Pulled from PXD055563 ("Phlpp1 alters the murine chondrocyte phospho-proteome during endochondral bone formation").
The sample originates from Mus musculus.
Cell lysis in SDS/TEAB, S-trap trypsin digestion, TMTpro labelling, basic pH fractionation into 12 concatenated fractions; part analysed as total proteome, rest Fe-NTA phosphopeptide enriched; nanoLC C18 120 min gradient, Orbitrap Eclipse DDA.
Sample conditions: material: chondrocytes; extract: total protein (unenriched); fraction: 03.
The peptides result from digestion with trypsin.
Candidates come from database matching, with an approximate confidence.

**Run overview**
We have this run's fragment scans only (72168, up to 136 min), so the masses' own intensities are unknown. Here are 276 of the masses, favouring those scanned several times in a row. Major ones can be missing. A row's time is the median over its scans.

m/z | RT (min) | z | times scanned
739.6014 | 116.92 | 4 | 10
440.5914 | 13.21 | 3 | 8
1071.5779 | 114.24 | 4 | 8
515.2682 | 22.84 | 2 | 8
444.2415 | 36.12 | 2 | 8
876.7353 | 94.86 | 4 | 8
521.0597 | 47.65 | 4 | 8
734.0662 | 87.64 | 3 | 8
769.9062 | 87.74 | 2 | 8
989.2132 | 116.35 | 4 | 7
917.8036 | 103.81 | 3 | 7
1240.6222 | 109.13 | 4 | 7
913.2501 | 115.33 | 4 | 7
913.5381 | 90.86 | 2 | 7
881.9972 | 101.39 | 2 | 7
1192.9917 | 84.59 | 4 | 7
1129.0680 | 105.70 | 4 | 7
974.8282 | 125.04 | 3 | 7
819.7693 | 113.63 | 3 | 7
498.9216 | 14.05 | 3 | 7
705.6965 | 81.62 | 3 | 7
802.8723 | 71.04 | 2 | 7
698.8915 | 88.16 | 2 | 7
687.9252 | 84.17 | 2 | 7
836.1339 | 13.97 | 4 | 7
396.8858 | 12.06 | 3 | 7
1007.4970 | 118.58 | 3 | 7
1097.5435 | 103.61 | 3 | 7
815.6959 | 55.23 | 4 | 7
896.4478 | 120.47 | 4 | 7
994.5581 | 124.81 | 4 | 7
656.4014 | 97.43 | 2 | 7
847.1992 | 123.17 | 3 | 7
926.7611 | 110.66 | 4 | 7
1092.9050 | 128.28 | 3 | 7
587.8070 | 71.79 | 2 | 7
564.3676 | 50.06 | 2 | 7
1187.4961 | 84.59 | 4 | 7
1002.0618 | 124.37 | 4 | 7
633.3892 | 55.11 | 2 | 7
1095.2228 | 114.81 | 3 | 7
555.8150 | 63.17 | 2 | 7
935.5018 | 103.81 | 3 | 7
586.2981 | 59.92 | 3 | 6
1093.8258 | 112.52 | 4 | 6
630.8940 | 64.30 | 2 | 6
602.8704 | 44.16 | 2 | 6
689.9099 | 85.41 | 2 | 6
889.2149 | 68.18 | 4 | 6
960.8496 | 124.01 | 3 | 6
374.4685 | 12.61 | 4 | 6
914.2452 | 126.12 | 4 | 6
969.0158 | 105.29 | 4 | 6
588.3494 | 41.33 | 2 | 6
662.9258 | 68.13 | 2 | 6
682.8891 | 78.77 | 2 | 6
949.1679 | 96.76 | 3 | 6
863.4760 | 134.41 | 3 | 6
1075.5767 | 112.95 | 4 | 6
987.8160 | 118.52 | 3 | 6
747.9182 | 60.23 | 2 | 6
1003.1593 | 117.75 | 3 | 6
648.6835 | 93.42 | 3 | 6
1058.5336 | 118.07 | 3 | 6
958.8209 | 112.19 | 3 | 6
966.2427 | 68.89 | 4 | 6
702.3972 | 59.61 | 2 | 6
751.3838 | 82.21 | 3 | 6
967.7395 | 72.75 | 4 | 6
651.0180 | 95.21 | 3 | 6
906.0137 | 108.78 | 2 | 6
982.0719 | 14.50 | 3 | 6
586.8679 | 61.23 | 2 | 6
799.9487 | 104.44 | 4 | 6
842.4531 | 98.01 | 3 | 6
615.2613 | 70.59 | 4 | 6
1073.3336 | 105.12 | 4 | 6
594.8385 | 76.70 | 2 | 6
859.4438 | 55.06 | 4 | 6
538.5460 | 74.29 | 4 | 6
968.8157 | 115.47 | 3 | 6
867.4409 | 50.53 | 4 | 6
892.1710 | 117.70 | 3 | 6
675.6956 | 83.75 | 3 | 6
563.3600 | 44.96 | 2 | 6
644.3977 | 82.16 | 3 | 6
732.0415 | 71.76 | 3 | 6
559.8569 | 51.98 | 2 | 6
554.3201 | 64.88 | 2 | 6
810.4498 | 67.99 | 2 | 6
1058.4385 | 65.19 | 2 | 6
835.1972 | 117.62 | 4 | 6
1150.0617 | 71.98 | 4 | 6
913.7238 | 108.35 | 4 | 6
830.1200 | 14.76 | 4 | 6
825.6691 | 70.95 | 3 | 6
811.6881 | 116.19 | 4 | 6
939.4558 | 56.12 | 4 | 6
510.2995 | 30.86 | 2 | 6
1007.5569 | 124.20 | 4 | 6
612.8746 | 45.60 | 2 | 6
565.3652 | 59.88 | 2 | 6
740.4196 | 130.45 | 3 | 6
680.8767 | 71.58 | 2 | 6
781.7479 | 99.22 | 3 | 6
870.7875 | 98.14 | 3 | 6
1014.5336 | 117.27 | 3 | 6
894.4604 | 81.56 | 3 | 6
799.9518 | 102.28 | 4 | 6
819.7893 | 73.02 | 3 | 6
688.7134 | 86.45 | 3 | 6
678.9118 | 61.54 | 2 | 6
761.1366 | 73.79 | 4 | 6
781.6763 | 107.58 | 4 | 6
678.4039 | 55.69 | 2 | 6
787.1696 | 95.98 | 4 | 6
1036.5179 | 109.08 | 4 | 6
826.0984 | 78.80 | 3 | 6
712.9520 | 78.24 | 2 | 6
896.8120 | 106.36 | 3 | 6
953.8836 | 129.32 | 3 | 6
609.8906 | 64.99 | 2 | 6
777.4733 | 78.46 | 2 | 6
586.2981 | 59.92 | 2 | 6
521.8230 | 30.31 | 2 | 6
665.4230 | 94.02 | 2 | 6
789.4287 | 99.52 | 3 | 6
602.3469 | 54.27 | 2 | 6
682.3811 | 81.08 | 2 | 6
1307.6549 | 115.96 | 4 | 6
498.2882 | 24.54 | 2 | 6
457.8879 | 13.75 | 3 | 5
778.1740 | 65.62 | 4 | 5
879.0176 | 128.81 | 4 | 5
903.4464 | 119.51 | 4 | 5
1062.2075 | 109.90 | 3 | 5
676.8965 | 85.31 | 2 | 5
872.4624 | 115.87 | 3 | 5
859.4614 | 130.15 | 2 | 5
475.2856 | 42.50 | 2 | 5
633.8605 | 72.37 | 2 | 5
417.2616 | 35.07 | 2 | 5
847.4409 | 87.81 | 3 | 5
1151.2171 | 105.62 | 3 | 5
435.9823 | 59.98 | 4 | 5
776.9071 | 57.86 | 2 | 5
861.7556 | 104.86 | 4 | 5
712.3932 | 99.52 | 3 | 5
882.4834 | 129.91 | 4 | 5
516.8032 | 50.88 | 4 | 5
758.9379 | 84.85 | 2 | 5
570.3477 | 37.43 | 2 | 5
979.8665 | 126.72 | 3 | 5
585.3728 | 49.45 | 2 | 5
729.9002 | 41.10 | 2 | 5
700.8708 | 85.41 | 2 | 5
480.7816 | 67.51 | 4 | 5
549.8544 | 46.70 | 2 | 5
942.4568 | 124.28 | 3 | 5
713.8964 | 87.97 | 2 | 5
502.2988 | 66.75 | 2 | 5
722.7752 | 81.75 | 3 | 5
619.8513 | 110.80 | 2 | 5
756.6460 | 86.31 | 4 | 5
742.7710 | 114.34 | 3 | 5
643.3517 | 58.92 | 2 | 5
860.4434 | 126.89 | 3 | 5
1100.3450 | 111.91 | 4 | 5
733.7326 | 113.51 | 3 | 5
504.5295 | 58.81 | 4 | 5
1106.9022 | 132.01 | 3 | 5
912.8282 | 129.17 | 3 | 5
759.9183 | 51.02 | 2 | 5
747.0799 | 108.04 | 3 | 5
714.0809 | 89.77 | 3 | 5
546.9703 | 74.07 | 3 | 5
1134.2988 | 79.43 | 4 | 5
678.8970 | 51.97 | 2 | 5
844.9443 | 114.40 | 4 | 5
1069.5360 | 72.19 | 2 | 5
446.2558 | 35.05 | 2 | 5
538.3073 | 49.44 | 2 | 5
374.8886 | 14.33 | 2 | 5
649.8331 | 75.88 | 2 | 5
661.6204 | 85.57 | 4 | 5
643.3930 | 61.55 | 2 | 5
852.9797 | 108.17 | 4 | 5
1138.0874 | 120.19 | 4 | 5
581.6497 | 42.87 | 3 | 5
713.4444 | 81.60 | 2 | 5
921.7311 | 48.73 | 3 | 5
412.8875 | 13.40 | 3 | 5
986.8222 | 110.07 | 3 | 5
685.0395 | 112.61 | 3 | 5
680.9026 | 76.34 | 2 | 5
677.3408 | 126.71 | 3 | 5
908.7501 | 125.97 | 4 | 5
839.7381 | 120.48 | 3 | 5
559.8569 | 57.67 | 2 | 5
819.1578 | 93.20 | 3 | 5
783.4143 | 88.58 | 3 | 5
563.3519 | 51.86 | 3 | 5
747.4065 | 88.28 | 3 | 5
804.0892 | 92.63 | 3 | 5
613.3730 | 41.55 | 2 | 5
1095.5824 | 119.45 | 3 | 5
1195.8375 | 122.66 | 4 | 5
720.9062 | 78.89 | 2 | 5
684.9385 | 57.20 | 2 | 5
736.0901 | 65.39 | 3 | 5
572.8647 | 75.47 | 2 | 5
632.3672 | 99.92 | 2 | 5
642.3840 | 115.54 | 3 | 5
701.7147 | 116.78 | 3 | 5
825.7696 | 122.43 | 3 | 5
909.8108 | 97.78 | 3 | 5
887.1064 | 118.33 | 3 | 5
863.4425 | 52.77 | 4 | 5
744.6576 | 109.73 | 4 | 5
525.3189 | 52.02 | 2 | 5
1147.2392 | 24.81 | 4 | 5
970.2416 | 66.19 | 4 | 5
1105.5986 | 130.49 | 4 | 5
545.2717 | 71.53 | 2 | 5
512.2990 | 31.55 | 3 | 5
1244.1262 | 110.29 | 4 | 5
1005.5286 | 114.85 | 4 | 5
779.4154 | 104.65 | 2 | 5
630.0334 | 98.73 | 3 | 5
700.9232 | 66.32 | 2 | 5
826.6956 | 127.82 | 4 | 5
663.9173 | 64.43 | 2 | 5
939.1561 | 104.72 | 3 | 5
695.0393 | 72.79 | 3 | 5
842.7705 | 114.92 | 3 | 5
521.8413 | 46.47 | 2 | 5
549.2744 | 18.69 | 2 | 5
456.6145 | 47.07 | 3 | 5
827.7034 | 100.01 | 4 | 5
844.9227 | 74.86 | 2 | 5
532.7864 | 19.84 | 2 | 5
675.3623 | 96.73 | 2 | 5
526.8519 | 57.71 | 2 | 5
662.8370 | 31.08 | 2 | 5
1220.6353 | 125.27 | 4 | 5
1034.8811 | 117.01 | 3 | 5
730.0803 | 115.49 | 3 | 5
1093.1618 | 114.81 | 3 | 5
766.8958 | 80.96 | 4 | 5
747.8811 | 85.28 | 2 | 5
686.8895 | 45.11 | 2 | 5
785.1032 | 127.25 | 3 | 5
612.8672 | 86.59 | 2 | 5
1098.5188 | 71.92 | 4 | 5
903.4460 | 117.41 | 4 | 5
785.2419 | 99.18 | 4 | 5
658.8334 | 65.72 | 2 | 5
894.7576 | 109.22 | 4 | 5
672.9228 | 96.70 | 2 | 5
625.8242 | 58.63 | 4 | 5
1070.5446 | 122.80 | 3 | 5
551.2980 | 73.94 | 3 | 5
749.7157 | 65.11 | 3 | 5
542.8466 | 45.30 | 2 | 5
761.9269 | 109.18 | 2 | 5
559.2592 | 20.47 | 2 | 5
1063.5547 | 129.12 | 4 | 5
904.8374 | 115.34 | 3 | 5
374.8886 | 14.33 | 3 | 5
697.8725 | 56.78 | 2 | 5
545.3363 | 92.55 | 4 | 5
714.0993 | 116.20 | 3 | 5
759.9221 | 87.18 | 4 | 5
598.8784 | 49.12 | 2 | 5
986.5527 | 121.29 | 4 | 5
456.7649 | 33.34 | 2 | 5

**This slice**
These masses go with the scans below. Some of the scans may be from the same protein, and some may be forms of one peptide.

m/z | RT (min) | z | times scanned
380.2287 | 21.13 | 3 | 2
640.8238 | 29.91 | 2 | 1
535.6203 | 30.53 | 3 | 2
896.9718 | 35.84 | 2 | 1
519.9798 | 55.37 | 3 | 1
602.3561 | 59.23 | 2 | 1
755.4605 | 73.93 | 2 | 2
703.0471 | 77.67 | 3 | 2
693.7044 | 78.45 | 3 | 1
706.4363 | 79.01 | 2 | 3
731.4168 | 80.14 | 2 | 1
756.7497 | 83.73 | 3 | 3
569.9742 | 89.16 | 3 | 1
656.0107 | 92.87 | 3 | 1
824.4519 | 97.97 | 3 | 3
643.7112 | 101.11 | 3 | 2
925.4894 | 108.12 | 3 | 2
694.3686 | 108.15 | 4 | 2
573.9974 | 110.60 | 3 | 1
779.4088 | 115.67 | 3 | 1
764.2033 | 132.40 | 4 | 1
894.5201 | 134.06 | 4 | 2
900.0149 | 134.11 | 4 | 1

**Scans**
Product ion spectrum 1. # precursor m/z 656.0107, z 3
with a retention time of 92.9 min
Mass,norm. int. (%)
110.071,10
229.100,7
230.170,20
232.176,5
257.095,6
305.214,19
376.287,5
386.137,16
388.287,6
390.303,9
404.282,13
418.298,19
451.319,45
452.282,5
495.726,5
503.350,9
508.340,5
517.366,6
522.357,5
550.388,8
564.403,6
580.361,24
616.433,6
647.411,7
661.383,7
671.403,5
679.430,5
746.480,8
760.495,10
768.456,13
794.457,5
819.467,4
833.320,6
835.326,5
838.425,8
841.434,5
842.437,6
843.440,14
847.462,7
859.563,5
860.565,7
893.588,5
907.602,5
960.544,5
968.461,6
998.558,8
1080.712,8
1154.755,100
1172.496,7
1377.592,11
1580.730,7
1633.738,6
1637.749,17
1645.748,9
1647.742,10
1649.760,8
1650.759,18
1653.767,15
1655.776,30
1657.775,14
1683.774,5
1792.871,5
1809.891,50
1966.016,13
Annotation: none made
Leading candidate: unidentified

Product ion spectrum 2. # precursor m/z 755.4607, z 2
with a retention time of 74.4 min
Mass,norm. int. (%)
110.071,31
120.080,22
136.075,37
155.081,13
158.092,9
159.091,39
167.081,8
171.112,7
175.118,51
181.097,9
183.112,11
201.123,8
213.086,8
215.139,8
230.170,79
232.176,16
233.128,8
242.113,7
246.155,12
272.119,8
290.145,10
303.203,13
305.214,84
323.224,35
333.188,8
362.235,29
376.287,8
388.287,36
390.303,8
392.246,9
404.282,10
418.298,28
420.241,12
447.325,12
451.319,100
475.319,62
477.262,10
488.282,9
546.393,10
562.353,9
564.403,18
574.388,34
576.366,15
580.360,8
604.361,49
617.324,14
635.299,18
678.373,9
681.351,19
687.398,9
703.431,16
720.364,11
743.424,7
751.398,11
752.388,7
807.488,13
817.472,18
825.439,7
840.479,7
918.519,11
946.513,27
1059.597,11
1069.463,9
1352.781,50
Annotation:
mz,ion
451.319,y1 +K[TMTpro]
564.403,y2 +L
807.488,y4 +NE
362.235,b1 +[TMTpro]-G
475.319,b2 +L
574.388,b3 +V
703.431,b4 +E
817.472,b5 +N
946.513,b6 +E
1059.597,b7 +L
918.519,y5-18
447.325,a2
546.393,a3
305.214,intact tag
Leading candidate: [TMTpro]-GLVENELK[TMTpro] - 0.99

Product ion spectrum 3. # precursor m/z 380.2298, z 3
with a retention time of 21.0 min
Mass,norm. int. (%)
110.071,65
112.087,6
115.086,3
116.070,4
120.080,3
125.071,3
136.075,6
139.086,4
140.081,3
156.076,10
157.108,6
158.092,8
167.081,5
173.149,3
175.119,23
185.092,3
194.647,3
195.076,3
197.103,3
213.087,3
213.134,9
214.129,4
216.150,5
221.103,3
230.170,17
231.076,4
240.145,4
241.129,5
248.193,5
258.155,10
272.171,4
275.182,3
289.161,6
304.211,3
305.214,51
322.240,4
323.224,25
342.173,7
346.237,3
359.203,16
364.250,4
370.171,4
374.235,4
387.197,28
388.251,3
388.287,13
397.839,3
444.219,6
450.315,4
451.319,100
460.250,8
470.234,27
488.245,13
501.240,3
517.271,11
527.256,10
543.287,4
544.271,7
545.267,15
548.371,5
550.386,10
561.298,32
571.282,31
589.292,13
Annotation:
mz,ion
451.319,y1 +K[TMTpro]
550.386,y2 +V
258.155,b2 +RT
387.197,b3 +E
488.245,b4 +T
589.292,b5 +T
240.145,b2-18
241.129,b2-17
370.171,b3-17
470.234,b4-18
571.282,b5-18
359.203,a3
460.250,a4
561.298,a5
112.087,imm(R-17)
305.214,intact tag
Leading candidate: RTETTVK[TMTpro] - 0.98

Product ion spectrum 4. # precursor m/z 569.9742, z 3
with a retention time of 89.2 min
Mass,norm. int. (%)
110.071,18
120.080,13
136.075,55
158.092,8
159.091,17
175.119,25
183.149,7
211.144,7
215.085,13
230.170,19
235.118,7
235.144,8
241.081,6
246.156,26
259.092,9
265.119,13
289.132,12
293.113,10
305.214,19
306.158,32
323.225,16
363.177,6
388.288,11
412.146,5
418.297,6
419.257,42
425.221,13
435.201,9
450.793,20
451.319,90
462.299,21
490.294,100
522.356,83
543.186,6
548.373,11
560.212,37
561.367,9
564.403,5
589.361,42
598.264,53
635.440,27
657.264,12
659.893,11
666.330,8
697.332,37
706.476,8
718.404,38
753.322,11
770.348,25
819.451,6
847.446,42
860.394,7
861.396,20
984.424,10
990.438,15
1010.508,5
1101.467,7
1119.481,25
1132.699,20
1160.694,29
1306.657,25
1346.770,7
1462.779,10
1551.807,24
Annotation:
mz,ion
451.319,y1 +K[TMTpro]
522.356,y2 +A
635.440,y3 +L
706.476,y4 +A
560.212,b5
657.264,b6 +P
770.348,b7 +L
543.186,b5-17
753.322,b7-17
984.424,b9-18
305.214,intact tag
Leading candidate: MQDNAPLMTALAK[TMTpro] - 0.99

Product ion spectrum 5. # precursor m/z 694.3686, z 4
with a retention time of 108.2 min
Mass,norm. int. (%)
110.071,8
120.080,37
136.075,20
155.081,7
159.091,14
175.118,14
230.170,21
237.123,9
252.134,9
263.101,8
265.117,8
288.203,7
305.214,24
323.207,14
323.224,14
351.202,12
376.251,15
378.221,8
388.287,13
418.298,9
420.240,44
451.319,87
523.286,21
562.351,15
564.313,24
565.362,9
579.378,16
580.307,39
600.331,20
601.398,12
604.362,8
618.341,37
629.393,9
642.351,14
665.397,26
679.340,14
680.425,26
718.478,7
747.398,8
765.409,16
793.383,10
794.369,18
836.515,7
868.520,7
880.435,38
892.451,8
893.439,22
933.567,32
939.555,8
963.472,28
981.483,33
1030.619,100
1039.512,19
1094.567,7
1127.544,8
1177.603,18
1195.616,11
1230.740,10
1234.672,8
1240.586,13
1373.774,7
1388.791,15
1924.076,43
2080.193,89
Annotation:
mz,ion
451.319,y1 +K[TMTpro]
579.378,y2 +Q
680.425,y3 +T
836.515,y5 +GV
933.567,y6 +P
1030.619,y7 +P
420.240,b1 +[TMTpro]-D
618.341,b3 +PT
765.409,b4 +F
880.435,b5 +D
981.483,b6 +T
1094.567,b7 +I
1195.616,b8 +T
562.351,y2-17
600.331,b3-18
747.398,b4-18
963.472,b6-18
1177.603,b8-18
155.081,int. PG
237.123,int. TY-28
252.134,int. PPG
263.101,int. FD
265.117,int. TY
351.202,int. PPGV
580.307,int. PPGVTQ
120.080,imm(F)
136.075,imm(Y)
159.091,imm(W)
305.214,intact tag
Leading candidate: [TMTpro]-DPTFDTITYEWAPPGVTQK[TMTpro] - 0.99

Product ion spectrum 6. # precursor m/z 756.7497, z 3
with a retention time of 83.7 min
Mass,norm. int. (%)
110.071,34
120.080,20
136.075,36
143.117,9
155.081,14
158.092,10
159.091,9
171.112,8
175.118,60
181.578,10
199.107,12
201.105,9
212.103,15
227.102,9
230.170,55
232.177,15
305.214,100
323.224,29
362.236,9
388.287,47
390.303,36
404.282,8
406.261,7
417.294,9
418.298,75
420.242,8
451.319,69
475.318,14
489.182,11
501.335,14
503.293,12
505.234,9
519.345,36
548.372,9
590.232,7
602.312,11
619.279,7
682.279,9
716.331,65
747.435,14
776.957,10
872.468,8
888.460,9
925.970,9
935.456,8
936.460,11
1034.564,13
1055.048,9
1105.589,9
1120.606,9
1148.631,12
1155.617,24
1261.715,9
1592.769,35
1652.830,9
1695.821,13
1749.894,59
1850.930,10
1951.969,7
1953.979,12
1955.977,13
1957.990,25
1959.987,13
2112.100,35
Annotation:
mz,ion
175.118,y1 +R
505.234,y5
619.279,y6 +N
716.331,y7 +P
1148.631,y8 +K[TMTpro]
1261.715,y9 +L
1652.830,y12 +MME
1749.894,y13 +P
1850.930,y14 +T
925.970,y14(2+)
418.298,b1 +[TMTpro]-I
519.345,b2 +T
747.435,b4 +PM
1120.606,b7 +MEL
776.957,b8(2+) +K[TMTpro]
158.092,y1-17
501.335,b2-18
390.303,a1
489.182,int. PMME
1034.564,int. PMMELK[TMTpro]
305.214,intact tag
Leading candidate: [TMTpro]-ITPMMELK[TMTpro]PNAGSDR - 0.99

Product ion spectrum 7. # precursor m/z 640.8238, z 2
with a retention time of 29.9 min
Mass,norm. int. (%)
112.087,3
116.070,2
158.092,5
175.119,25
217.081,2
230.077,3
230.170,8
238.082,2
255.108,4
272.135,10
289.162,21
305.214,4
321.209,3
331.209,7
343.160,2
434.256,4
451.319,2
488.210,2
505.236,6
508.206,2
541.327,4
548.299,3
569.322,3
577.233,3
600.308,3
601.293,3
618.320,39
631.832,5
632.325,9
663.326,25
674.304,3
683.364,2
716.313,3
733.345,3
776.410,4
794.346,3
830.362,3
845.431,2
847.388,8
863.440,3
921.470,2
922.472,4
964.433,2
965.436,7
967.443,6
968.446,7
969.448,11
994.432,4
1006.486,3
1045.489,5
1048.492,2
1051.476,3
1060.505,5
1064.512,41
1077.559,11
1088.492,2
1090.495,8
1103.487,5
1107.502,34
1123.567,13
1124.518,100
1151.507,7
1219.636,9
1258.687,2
Annotation:
mz,ion
175.119,y1 +R
289.162,y2 +N
505.236,y4 +SE
618.320,y5 +I
733.345,y6 +D
847.388,y7 +N
434.256,b1 +[TMTpro]-E
548.299,b2 +N
663.326,b3 +D
776.410,b4 +I
863.440,b5 +S
158.092,y1-17
272.135,y2-17
488.210,y4-17
600.308,y5-18
601.293,y5-17
716.313,y6-17
830.362,y7-17
845.431,b5-18
343.160,int. NDI
112.087,imm(R-17)
305.214,intact tag
Leading candidate: [TMTpro]-ENDISENR - 0.99

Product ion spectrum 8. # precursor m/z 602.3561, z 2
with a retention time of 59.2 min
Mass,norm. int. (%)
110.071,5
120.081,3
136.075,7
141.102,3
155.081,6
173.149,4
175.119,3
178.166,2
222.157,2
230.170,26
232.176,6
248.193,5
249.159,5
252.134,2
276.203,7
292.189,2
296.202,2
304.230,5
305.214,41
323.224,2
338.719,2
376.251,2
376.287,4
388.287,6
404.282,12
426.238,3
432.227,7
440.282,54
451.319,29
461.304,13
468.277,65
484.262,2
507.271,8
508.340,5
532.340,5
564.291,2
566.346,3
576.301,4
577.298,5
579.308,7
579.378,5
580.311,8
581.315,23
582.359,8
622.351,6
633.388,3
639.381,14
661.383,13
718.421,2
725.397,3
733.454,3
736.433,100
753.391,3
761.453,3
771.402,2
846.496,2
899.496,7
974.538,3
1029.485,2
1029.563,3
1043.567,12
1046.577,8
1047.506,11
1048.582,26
Annotation: none made
Leading candidate: unassigned

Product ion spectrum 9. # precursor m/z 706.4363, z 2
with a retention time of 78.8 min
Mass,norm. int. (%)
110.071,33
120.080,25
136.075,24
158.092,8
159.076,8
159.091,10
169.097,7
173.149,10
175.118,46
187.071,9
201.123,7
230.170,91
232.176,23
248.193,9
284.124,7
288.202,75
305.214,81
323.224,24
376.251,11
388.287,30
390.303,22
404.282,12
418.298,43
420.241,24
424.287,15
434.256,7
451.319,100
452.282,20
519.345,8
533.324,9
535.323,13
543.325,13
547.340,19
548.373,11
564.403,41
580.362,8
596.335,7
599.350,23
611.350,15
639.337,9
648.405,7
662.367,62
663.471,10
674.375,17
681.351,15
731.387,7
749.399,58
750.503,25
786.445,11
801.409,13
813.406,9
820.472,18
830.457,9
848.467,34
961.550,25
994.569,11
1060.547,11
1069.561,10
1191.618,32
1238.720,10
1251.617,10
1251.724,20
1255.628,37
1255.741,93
Annotation:
mz,ion
451.319,y1 +K[TMTpro]
564.403,y2 +L
663.471,y3 +V
750.503,y4 +S
994.569,y6 +ED
418.298,b1 +[TMTpro]-L
547.340,b2 +E
662.367,b3 +D
749.399,b4 +S
848.467,b5 +V
961.550,b6 +L
731.387,b4-18
830.457,b5-18
390.303,a1
519.345,a2
820.472,a5
305.214,intact tag
Leading candidate: [TMTpro]-LEDSVLK[TMTpro] - 0.99

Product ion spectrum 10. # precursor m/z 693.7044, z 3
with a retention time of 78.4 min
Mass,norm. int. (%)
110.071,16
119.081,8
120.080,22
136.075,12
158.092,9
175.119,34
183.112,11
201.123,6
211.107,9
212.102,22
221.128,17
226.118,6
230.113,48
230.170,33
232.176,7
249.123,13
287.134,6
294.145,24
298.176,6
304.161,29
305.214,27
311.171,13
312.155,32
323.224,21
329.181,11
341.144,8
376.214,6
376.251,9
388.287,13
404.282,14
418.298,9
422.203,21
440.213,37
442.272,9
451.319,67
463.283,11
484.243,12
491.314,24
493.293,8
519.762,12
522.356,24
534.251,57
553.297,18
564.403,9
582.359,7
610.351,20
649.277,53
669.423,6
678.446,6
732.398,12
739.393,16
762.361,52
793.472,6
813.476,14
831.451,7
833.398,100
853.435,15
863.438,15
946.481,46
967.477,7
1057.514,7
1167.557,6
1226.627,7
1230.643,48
Annotation:
mz,ion
175.119,y1 +R
732.398,y7
863.438,y8 +M
404.282,b1 +[TMTpro]-V
491.314,b2 +S
831.451,b5 +PQD
158.092,y1-17
305.214,intact tag
Leading candidate: [TMTpro]-VSPQDANSLMANGTLTR - 0.65

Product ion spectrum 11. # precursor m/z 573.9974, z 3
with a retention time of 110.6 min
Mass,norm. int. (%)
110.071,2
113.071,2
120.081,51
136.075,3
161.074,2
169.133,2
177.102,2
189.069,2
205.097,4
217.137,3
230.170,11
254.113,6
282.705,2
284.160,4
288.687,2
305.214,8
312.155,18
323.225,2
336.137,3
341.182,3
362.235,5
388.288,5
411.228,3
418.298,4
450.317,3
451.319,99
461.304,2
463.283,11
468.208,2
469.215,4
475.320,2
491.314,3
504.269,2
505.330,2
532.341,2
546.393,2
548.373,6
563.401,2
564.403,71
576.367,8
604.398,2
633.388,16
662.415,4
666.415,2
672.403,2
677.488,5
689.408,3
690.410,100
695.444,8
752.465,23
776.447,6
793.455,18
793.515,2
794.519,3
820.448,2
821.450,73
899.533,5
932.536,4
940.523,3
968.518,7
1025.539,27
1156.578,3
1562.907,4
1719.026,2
Annotation:
mz,ion
451.319,y1 +K[TMTpro]
564.403,y2 +L
282.705,y2(2+)
695.444,y3 +M
752.465,y4 +G
899.533,y5 +F
362.235,b1 +[TMTpro]-G
463.283,b2 +T
576.367,b3 +L
633.388,b4 +G
690.410,b5 +G
821.450,b6 +M
968.518,b7 +F
1025.539,b8 +G
1156.578,b9 +M
546.393,y2-18
672.403,b5-18
548.373,a3
662.415,a5
793.455,a6
940.523,a7
161.074,int. GM-28
177.102,int. FG-28
189.069,int. GM
205.097,int. FG
336.137,int. GMF
120.081,imm(F)
305.214,intact tag
Leading candidate: [TMTpro]-GTLGGMFGMLK[TMTpro] - 0.99

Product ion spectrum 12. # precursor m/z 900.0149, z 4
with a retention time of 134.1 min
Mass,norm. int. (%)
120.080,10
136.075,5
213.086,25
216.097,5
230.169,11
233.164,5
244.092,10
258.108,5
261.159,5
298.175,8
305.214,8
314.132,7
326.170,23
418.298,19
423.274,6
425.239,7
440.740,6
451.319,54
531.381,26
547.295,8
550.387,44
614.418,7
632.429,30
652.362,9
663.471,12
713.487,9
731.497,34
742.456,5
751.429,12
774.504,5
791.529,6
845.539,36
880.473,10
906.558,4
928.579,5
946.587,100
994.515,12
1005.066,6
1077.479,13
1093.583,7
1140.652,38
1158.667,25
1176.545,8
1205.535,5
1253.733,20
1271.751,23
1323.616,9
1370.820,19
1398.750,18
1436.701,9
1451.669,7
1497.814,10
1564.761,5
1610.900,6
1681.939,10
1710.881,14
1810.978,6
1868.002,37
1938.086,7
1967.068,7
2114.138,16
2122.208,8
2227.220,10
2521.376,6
Annotation: none made
Leading candidate: no reliable match

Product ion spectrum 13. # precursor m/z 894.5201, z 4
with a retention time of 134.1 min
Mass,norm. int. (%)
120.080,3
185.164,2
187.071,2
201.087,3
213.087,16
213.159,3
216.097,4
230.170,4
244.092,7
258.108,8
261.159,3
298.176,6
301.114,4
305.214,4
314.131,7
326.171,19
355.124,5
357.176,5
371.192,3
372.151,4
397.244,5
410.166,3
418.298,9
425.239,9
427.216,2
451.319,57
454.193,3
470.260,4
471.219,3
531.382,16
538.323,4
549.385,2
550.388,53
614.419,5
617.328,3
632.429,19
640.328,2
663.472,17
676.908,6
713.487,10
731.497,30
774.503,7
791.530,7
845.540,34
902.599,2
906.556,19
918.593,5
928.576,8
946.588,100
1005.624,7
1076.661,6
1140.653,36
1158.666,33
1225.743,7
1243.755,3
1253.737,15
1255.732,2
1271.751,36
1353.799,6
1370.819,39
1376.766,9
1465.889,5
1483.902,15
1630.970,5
Annotation:
mz,ion
451.319,y1 +K[TMTpro]
550.388,y2 +V
663.472,y3 +L
791.530,y4 +Q
906.556,y5 +D
1005.624,y6 +V
1076.661,y7 +A
1376.766,y10 +GNE
418.298,b1 +[TMTpro]-L
531.382,b2 +I
632.429,b3 +T
731.497,b4 +V
845.540,b5 +N
946.588,b6 +T
1158.666,b8 +PD
1271.751,b9 +L
1370.819,b10 +V
1483.902,b11 +L
1630.970,b12 +F
774.503,y4-17
614.419,b3-18
713.487,b4-18
928.576,b6-18
1140.653,b8-18
1253.737,b9-18
1353.799,b10-17
1465.889,b11-18
918.593,a6
1243.755,a9
185.164,int. LV-28
187.071,int. GE
201.087,int. EA
213.087,int. PD
213.159,int. LV
216.097,int. NT
244.092,int. NE
258.108,int. GEA
261.159,int. LF
301.114,int. GNE
326.171,int. PDL
357.176,int. DQL
371.192,int. GEAL
372.151,int. GNEA
425.239,int. PDLV
427.216,int. TPDL
538.323,int. PDLVL
120.080,imm(F)
305.214,intact tag
Leading candidate: [TMTpro]-LITVNTPDLVLFVGEALVGNEAVDQLVK[TMTpro] - 0.99

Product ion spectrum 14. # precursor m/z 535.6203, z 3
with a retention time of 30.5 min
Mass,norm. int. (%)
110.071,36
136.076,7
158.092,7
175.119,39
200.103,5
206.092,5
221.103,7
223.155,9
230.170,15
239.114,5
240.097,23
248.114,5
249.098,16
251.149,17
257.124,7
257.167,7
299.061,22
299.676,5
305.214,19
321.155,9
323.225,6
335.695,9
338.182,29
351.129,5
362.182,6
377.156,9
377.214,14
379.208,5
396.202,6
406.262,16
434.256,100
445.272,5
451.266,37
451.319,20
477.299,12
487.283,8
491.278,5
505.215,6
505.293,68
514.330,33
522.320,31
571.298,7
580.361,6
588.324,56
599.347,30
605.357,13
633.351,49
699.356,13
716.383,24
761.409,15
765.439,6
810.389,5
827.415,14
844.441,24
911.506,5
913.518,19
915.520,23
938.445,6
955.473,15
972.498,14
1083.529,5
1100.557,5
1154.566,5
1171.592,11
Annotation:
mz,ion
175.119,y1 +R
338.182,y2 +Y
451.266,y3 +L
588.324,y4 +H
716.383,y5 +Q
844.441,y6 +Q
972.498,y7 +Q
1100.557,y8 +Q
1171.592,y9 +A
434.256,b1 +[TMTpro]-E
505.293,b2 +A
633.351,b3 +Q
761.409,b4 +Q
158.092,y1-17
321.155,y2-17
571.298,y4-17
699.356,y5-17
827.415,y6-17
955.473,y7-17
1083.529,y8-17
487.283,b2-18
406.262,a1
477.299,a2
605.357,a3
200.103,int. AQ
223.155,int. HL-28
251.149,int. HL
257.124,int. QQ
379.208,int. QHL
110.071,imm(H)
136.076,imm(Y)
305.214,intact tag
Leading candidate: [TMTpro]-EAQQQQHLYR - 0.99

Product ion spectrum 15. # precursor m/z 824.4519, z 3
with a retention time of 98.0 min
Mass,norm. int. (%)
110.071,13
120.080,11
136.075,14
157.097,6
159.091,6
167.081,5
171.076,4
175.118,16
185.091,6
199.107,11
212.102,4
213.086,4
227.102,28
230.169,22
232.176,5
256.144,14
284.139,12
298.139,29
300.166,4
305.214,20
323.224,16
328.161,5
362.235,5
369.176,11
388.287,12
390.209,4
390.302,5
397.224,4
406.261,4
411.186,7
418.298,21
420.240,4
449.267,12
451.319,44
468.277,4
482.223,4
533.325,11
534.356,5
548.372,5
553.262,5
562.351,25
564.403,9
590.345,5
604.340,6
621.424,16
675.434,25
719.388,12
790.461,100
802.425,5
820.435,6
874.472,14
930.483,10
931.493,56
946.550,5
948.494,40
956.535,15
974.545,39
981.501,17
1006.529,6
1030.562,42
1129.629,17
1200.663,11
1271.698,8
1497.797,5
Annotation:
mz,ion
175.118,y1 +R
390.209,y3 +SQ
604.340,y5 +LT
874.472,y8 +GNV
931.493,y9 +G
1030.562,y10 +V
1129.629,y11 +V
1497.797,y15
362.235,b1 +[TMTpro]-G
449.267,b2 +S
562.351,b3 +I
675.434,b4 +L
790.461,b5 +D
974.545,b7 +PS
956.535,b7-18
534.356,a3
946.550,a7
157.097,int. VG
167.081,int. PS-18
185.091,int. PS
199.107,int. PE-28
213.086,int. DP
227.102,int. PE
298.139,int. PEA
328.161,int. VGGN
369.176,int. PEAA
411.186,int. PSPE
482.223,int. PSPEA
553.262,int. PSPEAA
305.214,intact tag
Leading candidate: [TMTpro]-GSILDPSPEAAVVGGNVLTSQR - 0.99

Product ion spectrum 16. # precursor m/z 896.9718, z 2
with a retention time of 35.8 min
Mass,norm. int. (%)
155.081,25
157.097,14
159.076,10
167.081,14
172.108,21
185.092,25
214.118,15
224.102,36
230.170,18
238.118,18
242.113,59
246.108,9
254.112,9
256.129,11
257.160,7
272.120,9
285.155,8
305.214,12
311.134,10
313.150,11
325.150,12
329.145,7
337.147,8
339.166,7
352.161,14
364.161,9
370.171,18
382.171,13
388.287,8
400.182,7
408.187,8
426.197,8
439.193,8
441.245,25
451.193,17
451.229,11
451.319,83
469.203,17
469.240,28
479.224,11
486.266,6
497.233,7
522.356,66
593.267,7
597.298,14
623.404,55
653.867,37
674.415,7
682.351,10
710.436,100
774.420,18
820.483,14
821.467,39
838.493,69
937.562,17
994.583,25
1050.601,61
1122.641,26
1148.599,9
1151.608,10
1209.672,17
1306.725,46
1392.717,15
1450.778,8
Annotation:
mz,ion
451.319,y1 +K[TMTpro]
522.356,y2 +A
623.404,y3 +T
710.436,y4 +S
838.493,y5 +Q
937.562,y6 +V
994.583,y7 +G
1122.641,y9 +AG
1209.672,y10 +S
1306.725,y11 +P
653.867,y11(2+)
1450.778,y13 +GS
774.420,y14(2+) +P
159.076,b2 +TG
246.108,b3 +S
400.182,b5 +PG
820.483,y5-18
821.467,y5-17
325.150,b4-18
382.171,b5-18
469.203,b6-18
155.081,int. PG
157.097,int. GV
167.081,int. SP-18
185.092,int. SP
214.118,int. GGV
224.102,int. GSP-18
238.118,int. PSA-18
242.113,int. GSP
256.129,int. PSA
285.155,int. GVQ
313.150,int. PSAG
329.145,int. SPGS
339.166,int. PGSP
370.171,int. PSAGG
426.197,int. PGSPS
469.240,int. PSAGGV
497.233,int. PGSPSA
305.214,intact tag
Leading candidate: TGSPGSPSAGGVQSTAK[TMTpro] - 0.99

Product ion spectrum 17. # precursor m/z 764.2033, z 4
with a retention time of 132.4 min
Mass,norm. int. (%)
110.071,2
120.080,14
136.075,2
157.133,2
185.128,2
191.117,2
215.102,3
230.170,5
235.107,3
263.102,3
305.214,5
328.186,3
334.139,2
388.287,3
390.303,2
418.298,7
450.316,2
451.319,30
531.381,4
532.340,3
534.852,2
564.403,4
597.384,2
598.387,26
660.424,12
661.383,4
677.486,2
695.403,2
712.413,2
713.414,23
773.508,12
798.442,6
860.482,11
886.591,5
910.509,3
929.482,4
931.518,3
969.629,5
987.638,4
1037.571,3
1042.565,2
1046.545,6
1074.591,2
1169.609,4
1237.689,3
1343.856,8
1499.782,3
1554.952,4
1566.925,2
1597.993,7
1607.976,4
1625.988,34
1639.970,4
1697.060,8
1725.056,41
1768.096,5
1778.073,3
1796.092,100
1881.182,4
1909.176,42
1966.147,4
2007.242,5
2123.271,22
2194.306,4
Annotation:
mz,ion
451.319,y1 +K[TMTpro]
598.387,y2 +F
713.414,y3 +D
860.482,y4 +F
931.518,y5 +A
1046.545,y6 +D
418.298,b1 +[TMTpro]-I
531.381,b2 +L
660.424,b3 +E
773.508,b4 +L
886.591,b5 +L
987.638,b6 +T
1343.856,b9 +VTR
1554.952,b11 +PN
1625.988,b12 +A
1725.056,b13 +V
1796.092,b14 +A
1909.176,b15 +L
2123.271,b17 +VD
2194.306,b18 +A
695.403,y3-18
798.442,y12-18(2+)
969.629,b6-18
1607.976,b12-18
1778.073,b14-18
390.303,a1
1597.993,a12
1697.060,a13
1768.096,a14
1881.182,a15
157.133,int. AL-28
185.128,int. AL
215.102,int. VD
235.107,int. FD-28
263.102,int. FD
328.186,int. LVD
334.139,int. DAF
120.080,imm(F)
305.214,intact tag
Leading candidate: [TMTpro]-ILELLTVTRPNAVALVDAFDFK[TMTpro] - 0.99
Another precursor seems to contribute: [TMTpro]-DGALHMIGSLAEILLK[TMTpro], charge 3, m/z 763.79; its peaks: y2 564.403, b4 661.383, y3 677.486, b6 929.482, b7 1042.565, b12 1499.782

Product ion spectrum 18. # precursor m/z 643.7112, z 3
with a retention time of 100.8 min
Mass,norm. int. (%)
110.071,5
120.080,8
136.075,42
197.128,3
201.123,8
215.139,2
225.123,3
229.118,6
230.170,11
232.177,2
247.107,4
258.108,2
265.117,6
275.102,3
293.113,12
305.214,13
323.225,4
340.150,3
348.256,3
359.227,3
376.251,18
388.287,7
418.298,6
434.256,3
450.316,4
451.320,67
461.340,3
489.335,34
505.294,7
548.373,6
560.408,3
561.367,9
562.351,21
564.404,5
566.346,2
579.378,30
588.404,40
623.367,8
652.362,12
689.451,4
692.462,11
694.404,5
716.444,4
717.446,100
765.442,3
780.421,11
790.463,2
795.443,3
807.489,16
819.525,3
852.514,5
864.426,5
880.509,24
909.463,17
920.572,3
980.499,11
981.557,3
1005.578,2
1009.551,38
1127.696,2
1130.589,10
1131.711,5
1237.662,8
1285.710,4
Annotation:
mz,ion
451.320,y1 +K[TMTpro]
579.378,y2 +Q
692.462,y3 +L
807.489,y4 +D
920.572,y5 +I
376.251,b1 +[TMTpro]-A
489.335,b2 +L
588.404,b3 +V
717.446,b4 +E
880.509,b5 +Y
1009.551,b6 +E
1237.662,b8 +ID
561.367,y2-18
562.351,y2-17
790.463,y4-17
348.256,a1
461.340,a2
560.408,a3
689.451,a4
852.514,a5
981.557,a6
201.123,int. VE-28
229.118,int. VE
265.117,int. EY-28
275.102,int. EY-18
293.113,int. EY
136.075,imm(Y)
305.214,intact tag
Leading candidate: [TMTpro]-ALVEYEIDLQK[TMTpro] - 0.99

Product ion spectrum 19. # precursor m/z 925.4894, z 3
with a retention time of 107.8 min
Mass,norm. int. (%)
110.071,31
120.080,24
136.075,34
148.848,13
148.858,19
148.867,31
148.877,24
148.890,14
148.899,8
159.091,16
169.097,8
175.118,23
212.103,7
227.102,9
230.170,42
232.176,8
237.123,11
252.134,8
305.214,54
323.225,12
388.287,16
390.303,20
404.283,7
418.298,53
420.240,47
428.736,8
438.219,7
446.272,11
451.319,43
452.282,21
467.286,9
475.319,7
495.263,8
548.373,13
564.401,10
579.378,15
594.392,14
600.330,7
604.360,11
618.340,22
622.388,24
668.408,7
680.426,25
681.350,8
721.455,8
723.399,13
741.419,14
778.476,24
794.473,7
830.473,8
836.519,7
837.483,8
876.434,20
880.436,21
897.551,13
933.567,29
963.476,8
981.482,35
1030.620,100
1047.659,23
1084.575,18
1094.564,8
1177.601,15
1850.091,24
The same neutral mass as scan 5, at another charge and at about the same time. Recurring here: scan 5's b6, b7, y1, y2, y3, y5, y6 and y7.
Annotation:
mz,ion
451.319,y1 +K[TMTpro]
579.378,y2 +Q
680.426,y3 +T
836.519,y5 +GV
933.567,y6 +P
467.286,y6(2+)
1030.620,y7 +P
420.240,b1 +[TMTpro]-D
618.340,b3 +PT
880.436,b5 +FD
981.482,b6 +T
1094.564,b7 +I
600.330,b3-18
963.476,b6-18
1177.601,b8-18
252.134,int. PPG
120.080,imm(F)
136.075,imm(Y)
159.091,imm(W)
305.214,intact tag
Leading candidate: [TMTpro]-DPTFDTITYEWAPPGVTQK[TMTpro] - 0.99

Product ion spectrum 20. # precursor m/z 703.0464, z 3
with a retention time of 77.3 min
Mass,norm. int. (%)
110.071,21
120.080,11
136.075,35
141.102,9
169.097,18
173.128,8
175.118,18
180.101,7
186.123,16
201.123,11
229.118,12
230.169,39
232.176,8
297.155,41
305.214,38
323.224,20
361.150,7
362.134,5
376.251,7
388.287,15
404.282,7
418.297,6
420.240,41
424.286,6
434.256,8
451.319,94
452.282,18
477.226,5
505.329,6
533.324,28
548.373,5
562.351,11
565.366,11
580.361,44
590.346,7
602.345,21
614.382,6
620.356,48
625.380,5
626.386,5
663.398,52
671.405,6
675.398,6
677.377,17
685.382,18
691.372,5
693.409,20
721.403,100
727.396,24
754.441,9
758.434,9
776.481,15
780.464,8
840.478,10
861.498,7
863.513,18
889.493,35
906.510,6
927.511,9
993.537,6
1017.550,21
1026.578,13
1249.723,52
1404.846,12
Annotation:
mz,ion
451.319,y1 +K[TMTpro]
580.361,y2 +E
727.396,y3 +M[Oxidation]
840.478,y4 +L
927.511,y5 +S
420.240,b1 +[TMTpro]-D
533.324,b2 +L
620.356,b3 +S
721.403,b4 +T
889.493,b6 +PA
1017.550,b7 +Q
562.351,y2-18
663.398,y3-64
776.481,y4-64
863.513,y5-64
1026.578,y6-64
602.345,b3-18
505.329,a2
693.409,a4
861.498,a6
141.102,int. PA-28
169.097,int. PA
173.128,int. LS-28
201.123,int. LS
297.155,int. PAQ
136.075,imm(Y)
305.214,intact tag
Leading candidate: [TMTpro]-DLSTPAQYSLM[Oxidation]EK[TMTpro] - 0.99

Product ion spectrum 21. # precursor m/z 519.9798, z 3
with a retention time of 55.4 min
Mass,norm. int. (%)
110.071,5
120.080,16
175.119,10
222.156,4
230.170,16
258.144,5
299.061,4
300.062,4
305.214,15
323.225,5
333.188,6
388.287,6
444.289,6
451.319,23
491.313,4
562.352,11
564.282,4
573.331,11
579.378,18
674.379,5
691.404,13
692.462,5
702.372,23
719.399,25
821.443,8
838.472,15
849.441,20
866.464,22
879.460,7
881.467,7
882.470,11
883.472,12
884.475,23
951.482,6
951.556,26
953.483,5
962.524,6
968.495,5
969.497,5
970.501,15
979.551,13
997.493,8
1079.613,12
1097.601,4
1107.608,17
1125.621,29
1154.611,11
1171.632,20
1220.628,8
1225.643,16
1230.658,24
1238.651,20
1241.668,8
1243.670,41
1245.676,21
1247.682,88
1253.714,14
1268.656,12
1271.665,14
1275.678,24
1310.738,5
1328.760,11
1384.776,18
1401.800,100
Annotation:
mz,ion
451.319,y1 +K[TMTpro]
579.378,y2 +Q
692.462,y3 +I
719.399,b3 +[TMTpro]-REE
866.464,b4 +F
979.551,b5 +I
1107.608,b6 +Q
562.352,y2-17
1079.613,y6-18
573.331,b2-17
702.372,b3-17
849.441,b4-17
962.524,b5-17
691.404,a3
838.472,a4
951.556,a5
120.080,imm(F)
305.214,intact tag
Leading candidate: [TMTpro]-REEFIQK[TMTpro] - 0.99

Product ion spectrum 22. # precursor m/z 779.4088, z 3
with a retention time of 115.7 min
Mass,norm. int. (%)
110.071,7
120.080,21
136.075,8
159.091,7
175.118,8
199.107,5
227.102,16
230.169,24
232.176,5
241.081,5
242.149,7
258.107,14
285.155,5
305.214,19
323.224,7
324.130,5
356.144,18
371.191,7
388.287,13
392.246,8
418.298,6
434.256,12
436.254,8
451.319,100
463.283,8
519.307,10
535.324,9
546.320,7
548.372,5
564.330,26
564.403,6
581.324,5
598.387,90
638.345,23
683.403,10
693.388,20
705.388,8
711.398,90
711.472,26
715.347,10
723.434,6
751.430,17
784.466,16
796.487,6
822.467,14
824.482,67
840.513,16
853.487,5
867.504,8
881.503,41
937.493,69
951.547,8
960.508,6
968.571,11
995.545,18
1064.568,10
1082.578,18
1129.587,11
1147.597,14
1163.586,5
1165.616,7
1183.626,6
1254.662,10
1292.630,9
Annotation:
mz,ion
451.319,y1 +K[TMTpro]
598.387,y2 +F
784.466,y3 +W
434.256,b1 +[TMTpro]-E
581.324,b2 +F
638.345,b3 +G
751.430,b4 +I
822.467,b5 +A
937.493,b6 +D
1163.586,b8 +PE
1292.630,b9 +E
867.504,y4-64
723.434,a4
242.149,int. GIA
356.144,int. PEE
120.080,imm(F)
159.091,imm(W)
305.214,intact tag
Leading candidate: [TMTpro]-EFGIADPEEIM[Oxidation]WFK[TMTpro] - 0.99

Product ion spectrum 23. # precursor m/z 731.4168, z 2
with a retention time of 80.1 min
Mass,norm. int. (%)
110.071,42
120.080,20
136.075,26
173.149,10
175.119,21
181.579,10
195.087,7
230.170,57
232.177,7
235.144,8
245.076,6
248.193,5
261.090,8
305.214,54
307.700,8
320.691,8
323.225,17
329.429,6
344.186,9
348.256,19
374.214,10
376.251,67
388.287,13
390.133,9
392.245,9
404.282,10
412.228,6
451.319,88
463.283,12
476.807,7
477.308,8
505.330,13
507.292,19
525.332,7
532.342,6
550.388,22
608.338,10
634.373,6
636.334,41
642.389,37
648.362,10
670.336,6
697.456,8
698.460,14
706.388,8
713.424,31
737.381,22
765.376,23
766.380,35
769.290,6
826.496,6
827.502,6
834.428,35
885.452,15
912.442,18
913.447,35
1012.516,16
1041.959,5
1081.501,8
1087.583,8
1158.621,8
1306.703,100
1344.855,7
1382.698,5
Annotation:
mz,ion
451.319,y1 +K[TMTpro]
550.388,y2 +V
697.456,y3 +F
826.496,y4 +E
376.251,b1 +[TMTpro]-A
507.292,b2 +M
636.334,b3 +E
765.376,b4 +E
912.442,b5 +F
348.256,a1
608.338,a3
737.381,a4
390.133,int. MEE
120.080,imm(F)
305.214,intact tag
827.502,y4 13C
Leading candidate: [TMTpro]-AMEEFVK[TMTpro] - 0.99

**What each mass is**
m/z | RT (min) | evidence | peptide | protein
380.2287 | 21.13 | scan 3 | RTETTVK[TMTpro] | Ctnnd1
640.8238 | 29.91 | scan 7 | [TMTpro]-ENDISENR | Tgs1
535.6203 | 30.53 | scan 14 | [TMTpro]-EAQQQQHLYR | Crebbp
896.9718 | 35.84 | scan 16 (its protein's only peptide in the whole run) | TGSPGSPSAGGVQSTAK[TMTpro] | Dync1li2 (rests on one peptide)
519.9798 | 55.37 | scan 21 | [TMTpro]-REEFIQK[TMTpro] | Srpra
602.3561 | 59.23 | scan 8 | unassigned | -
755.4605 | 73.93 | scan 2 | [TMTpro]-GLVENELK[TMTpro] | Lmcd1
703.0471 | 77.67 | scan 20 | [TMTpro]-DLSTPAQYSLM[Oxidation]EK[TMTpro] | Rab34
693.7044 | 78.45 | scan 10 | [TMTpro]-VSPQDANSLMANGTLTR (uncertain) | Ctnnd1, if the peptide is right
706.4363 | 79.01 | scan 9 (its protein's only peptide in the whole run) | [TMTpro]-LEDSVLK[TMTpro] | Sde2 (rests on one peptide)
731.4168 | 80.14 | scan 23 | [TMTpro]-AMEEFVK[TMTpro] | Lmcd1
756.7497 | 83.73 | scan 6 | [TMTpro]-ITPMMELK[TMTpro]PNAGSDR | Ranbp1
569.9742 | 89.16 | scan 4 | MQDNAPLMTALAK[TMTpro] | Srpra
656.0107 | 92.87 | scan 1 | unassigned | -
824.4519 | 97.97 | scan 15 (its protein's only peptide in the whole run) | [TMTpro]-GSILDPSPEAAVVGGNVLTSQR | Oplah (rests on one peptide)
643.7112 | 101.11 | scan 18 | [TMTpro]-ALVEYEIDLQK[TMTpro] | Parp1
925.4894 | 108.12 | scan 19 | [TMTpro]-DPTFDTITYEWAPPGVTQK[TMTpro] | Lmcd1
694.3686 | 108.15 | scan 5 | [TMTpro]-DPTFDTITYEWAPPGVTQK[TMTpro] | Lmcd1
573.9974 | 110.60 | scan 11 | [TMTpro]-GTLGGMFGMLK[TMTpro] | Srpra
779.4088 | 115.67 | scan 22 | [TMTpro]-EFGIADPEEIM[Oxidation]WFK[TMTpro] | Acox1
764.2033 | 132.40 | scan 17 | [TMTpro]-ILELLTVTRPNAVALVDAFDFK[TMTpro] | Acox1
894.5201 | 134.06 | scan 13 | [TMTpro]-LITVNTPDLVLFVGEALVGNEAVDQLVK[TMTpro] | Srpra
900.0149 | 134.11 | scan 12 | unassigned | -

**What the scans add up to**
- Scans 2, 5, 19 and 23: 3 peptides of LIM and cysteine-rich domains protein 1 (Lmcd1, Q8VEE1). These scans cover residues 110-128 and 173-187 of its 365 residues.
- Scans 4, 11, 13 and 21: 4 peptides of Signal recognition particle receptor subunit alpha (Srpra, Q9DBG7). These scans cover residues 213-219, 313-323 and 523-563 of its 636 residues.
- Scans 17 and 22: 2 peptides of Peroxisomal acyl-coenzyme A oxidase 1 (Acox1, Q9R0H0). These scans cover residues 76-89 and 592-613 of its 661 residues.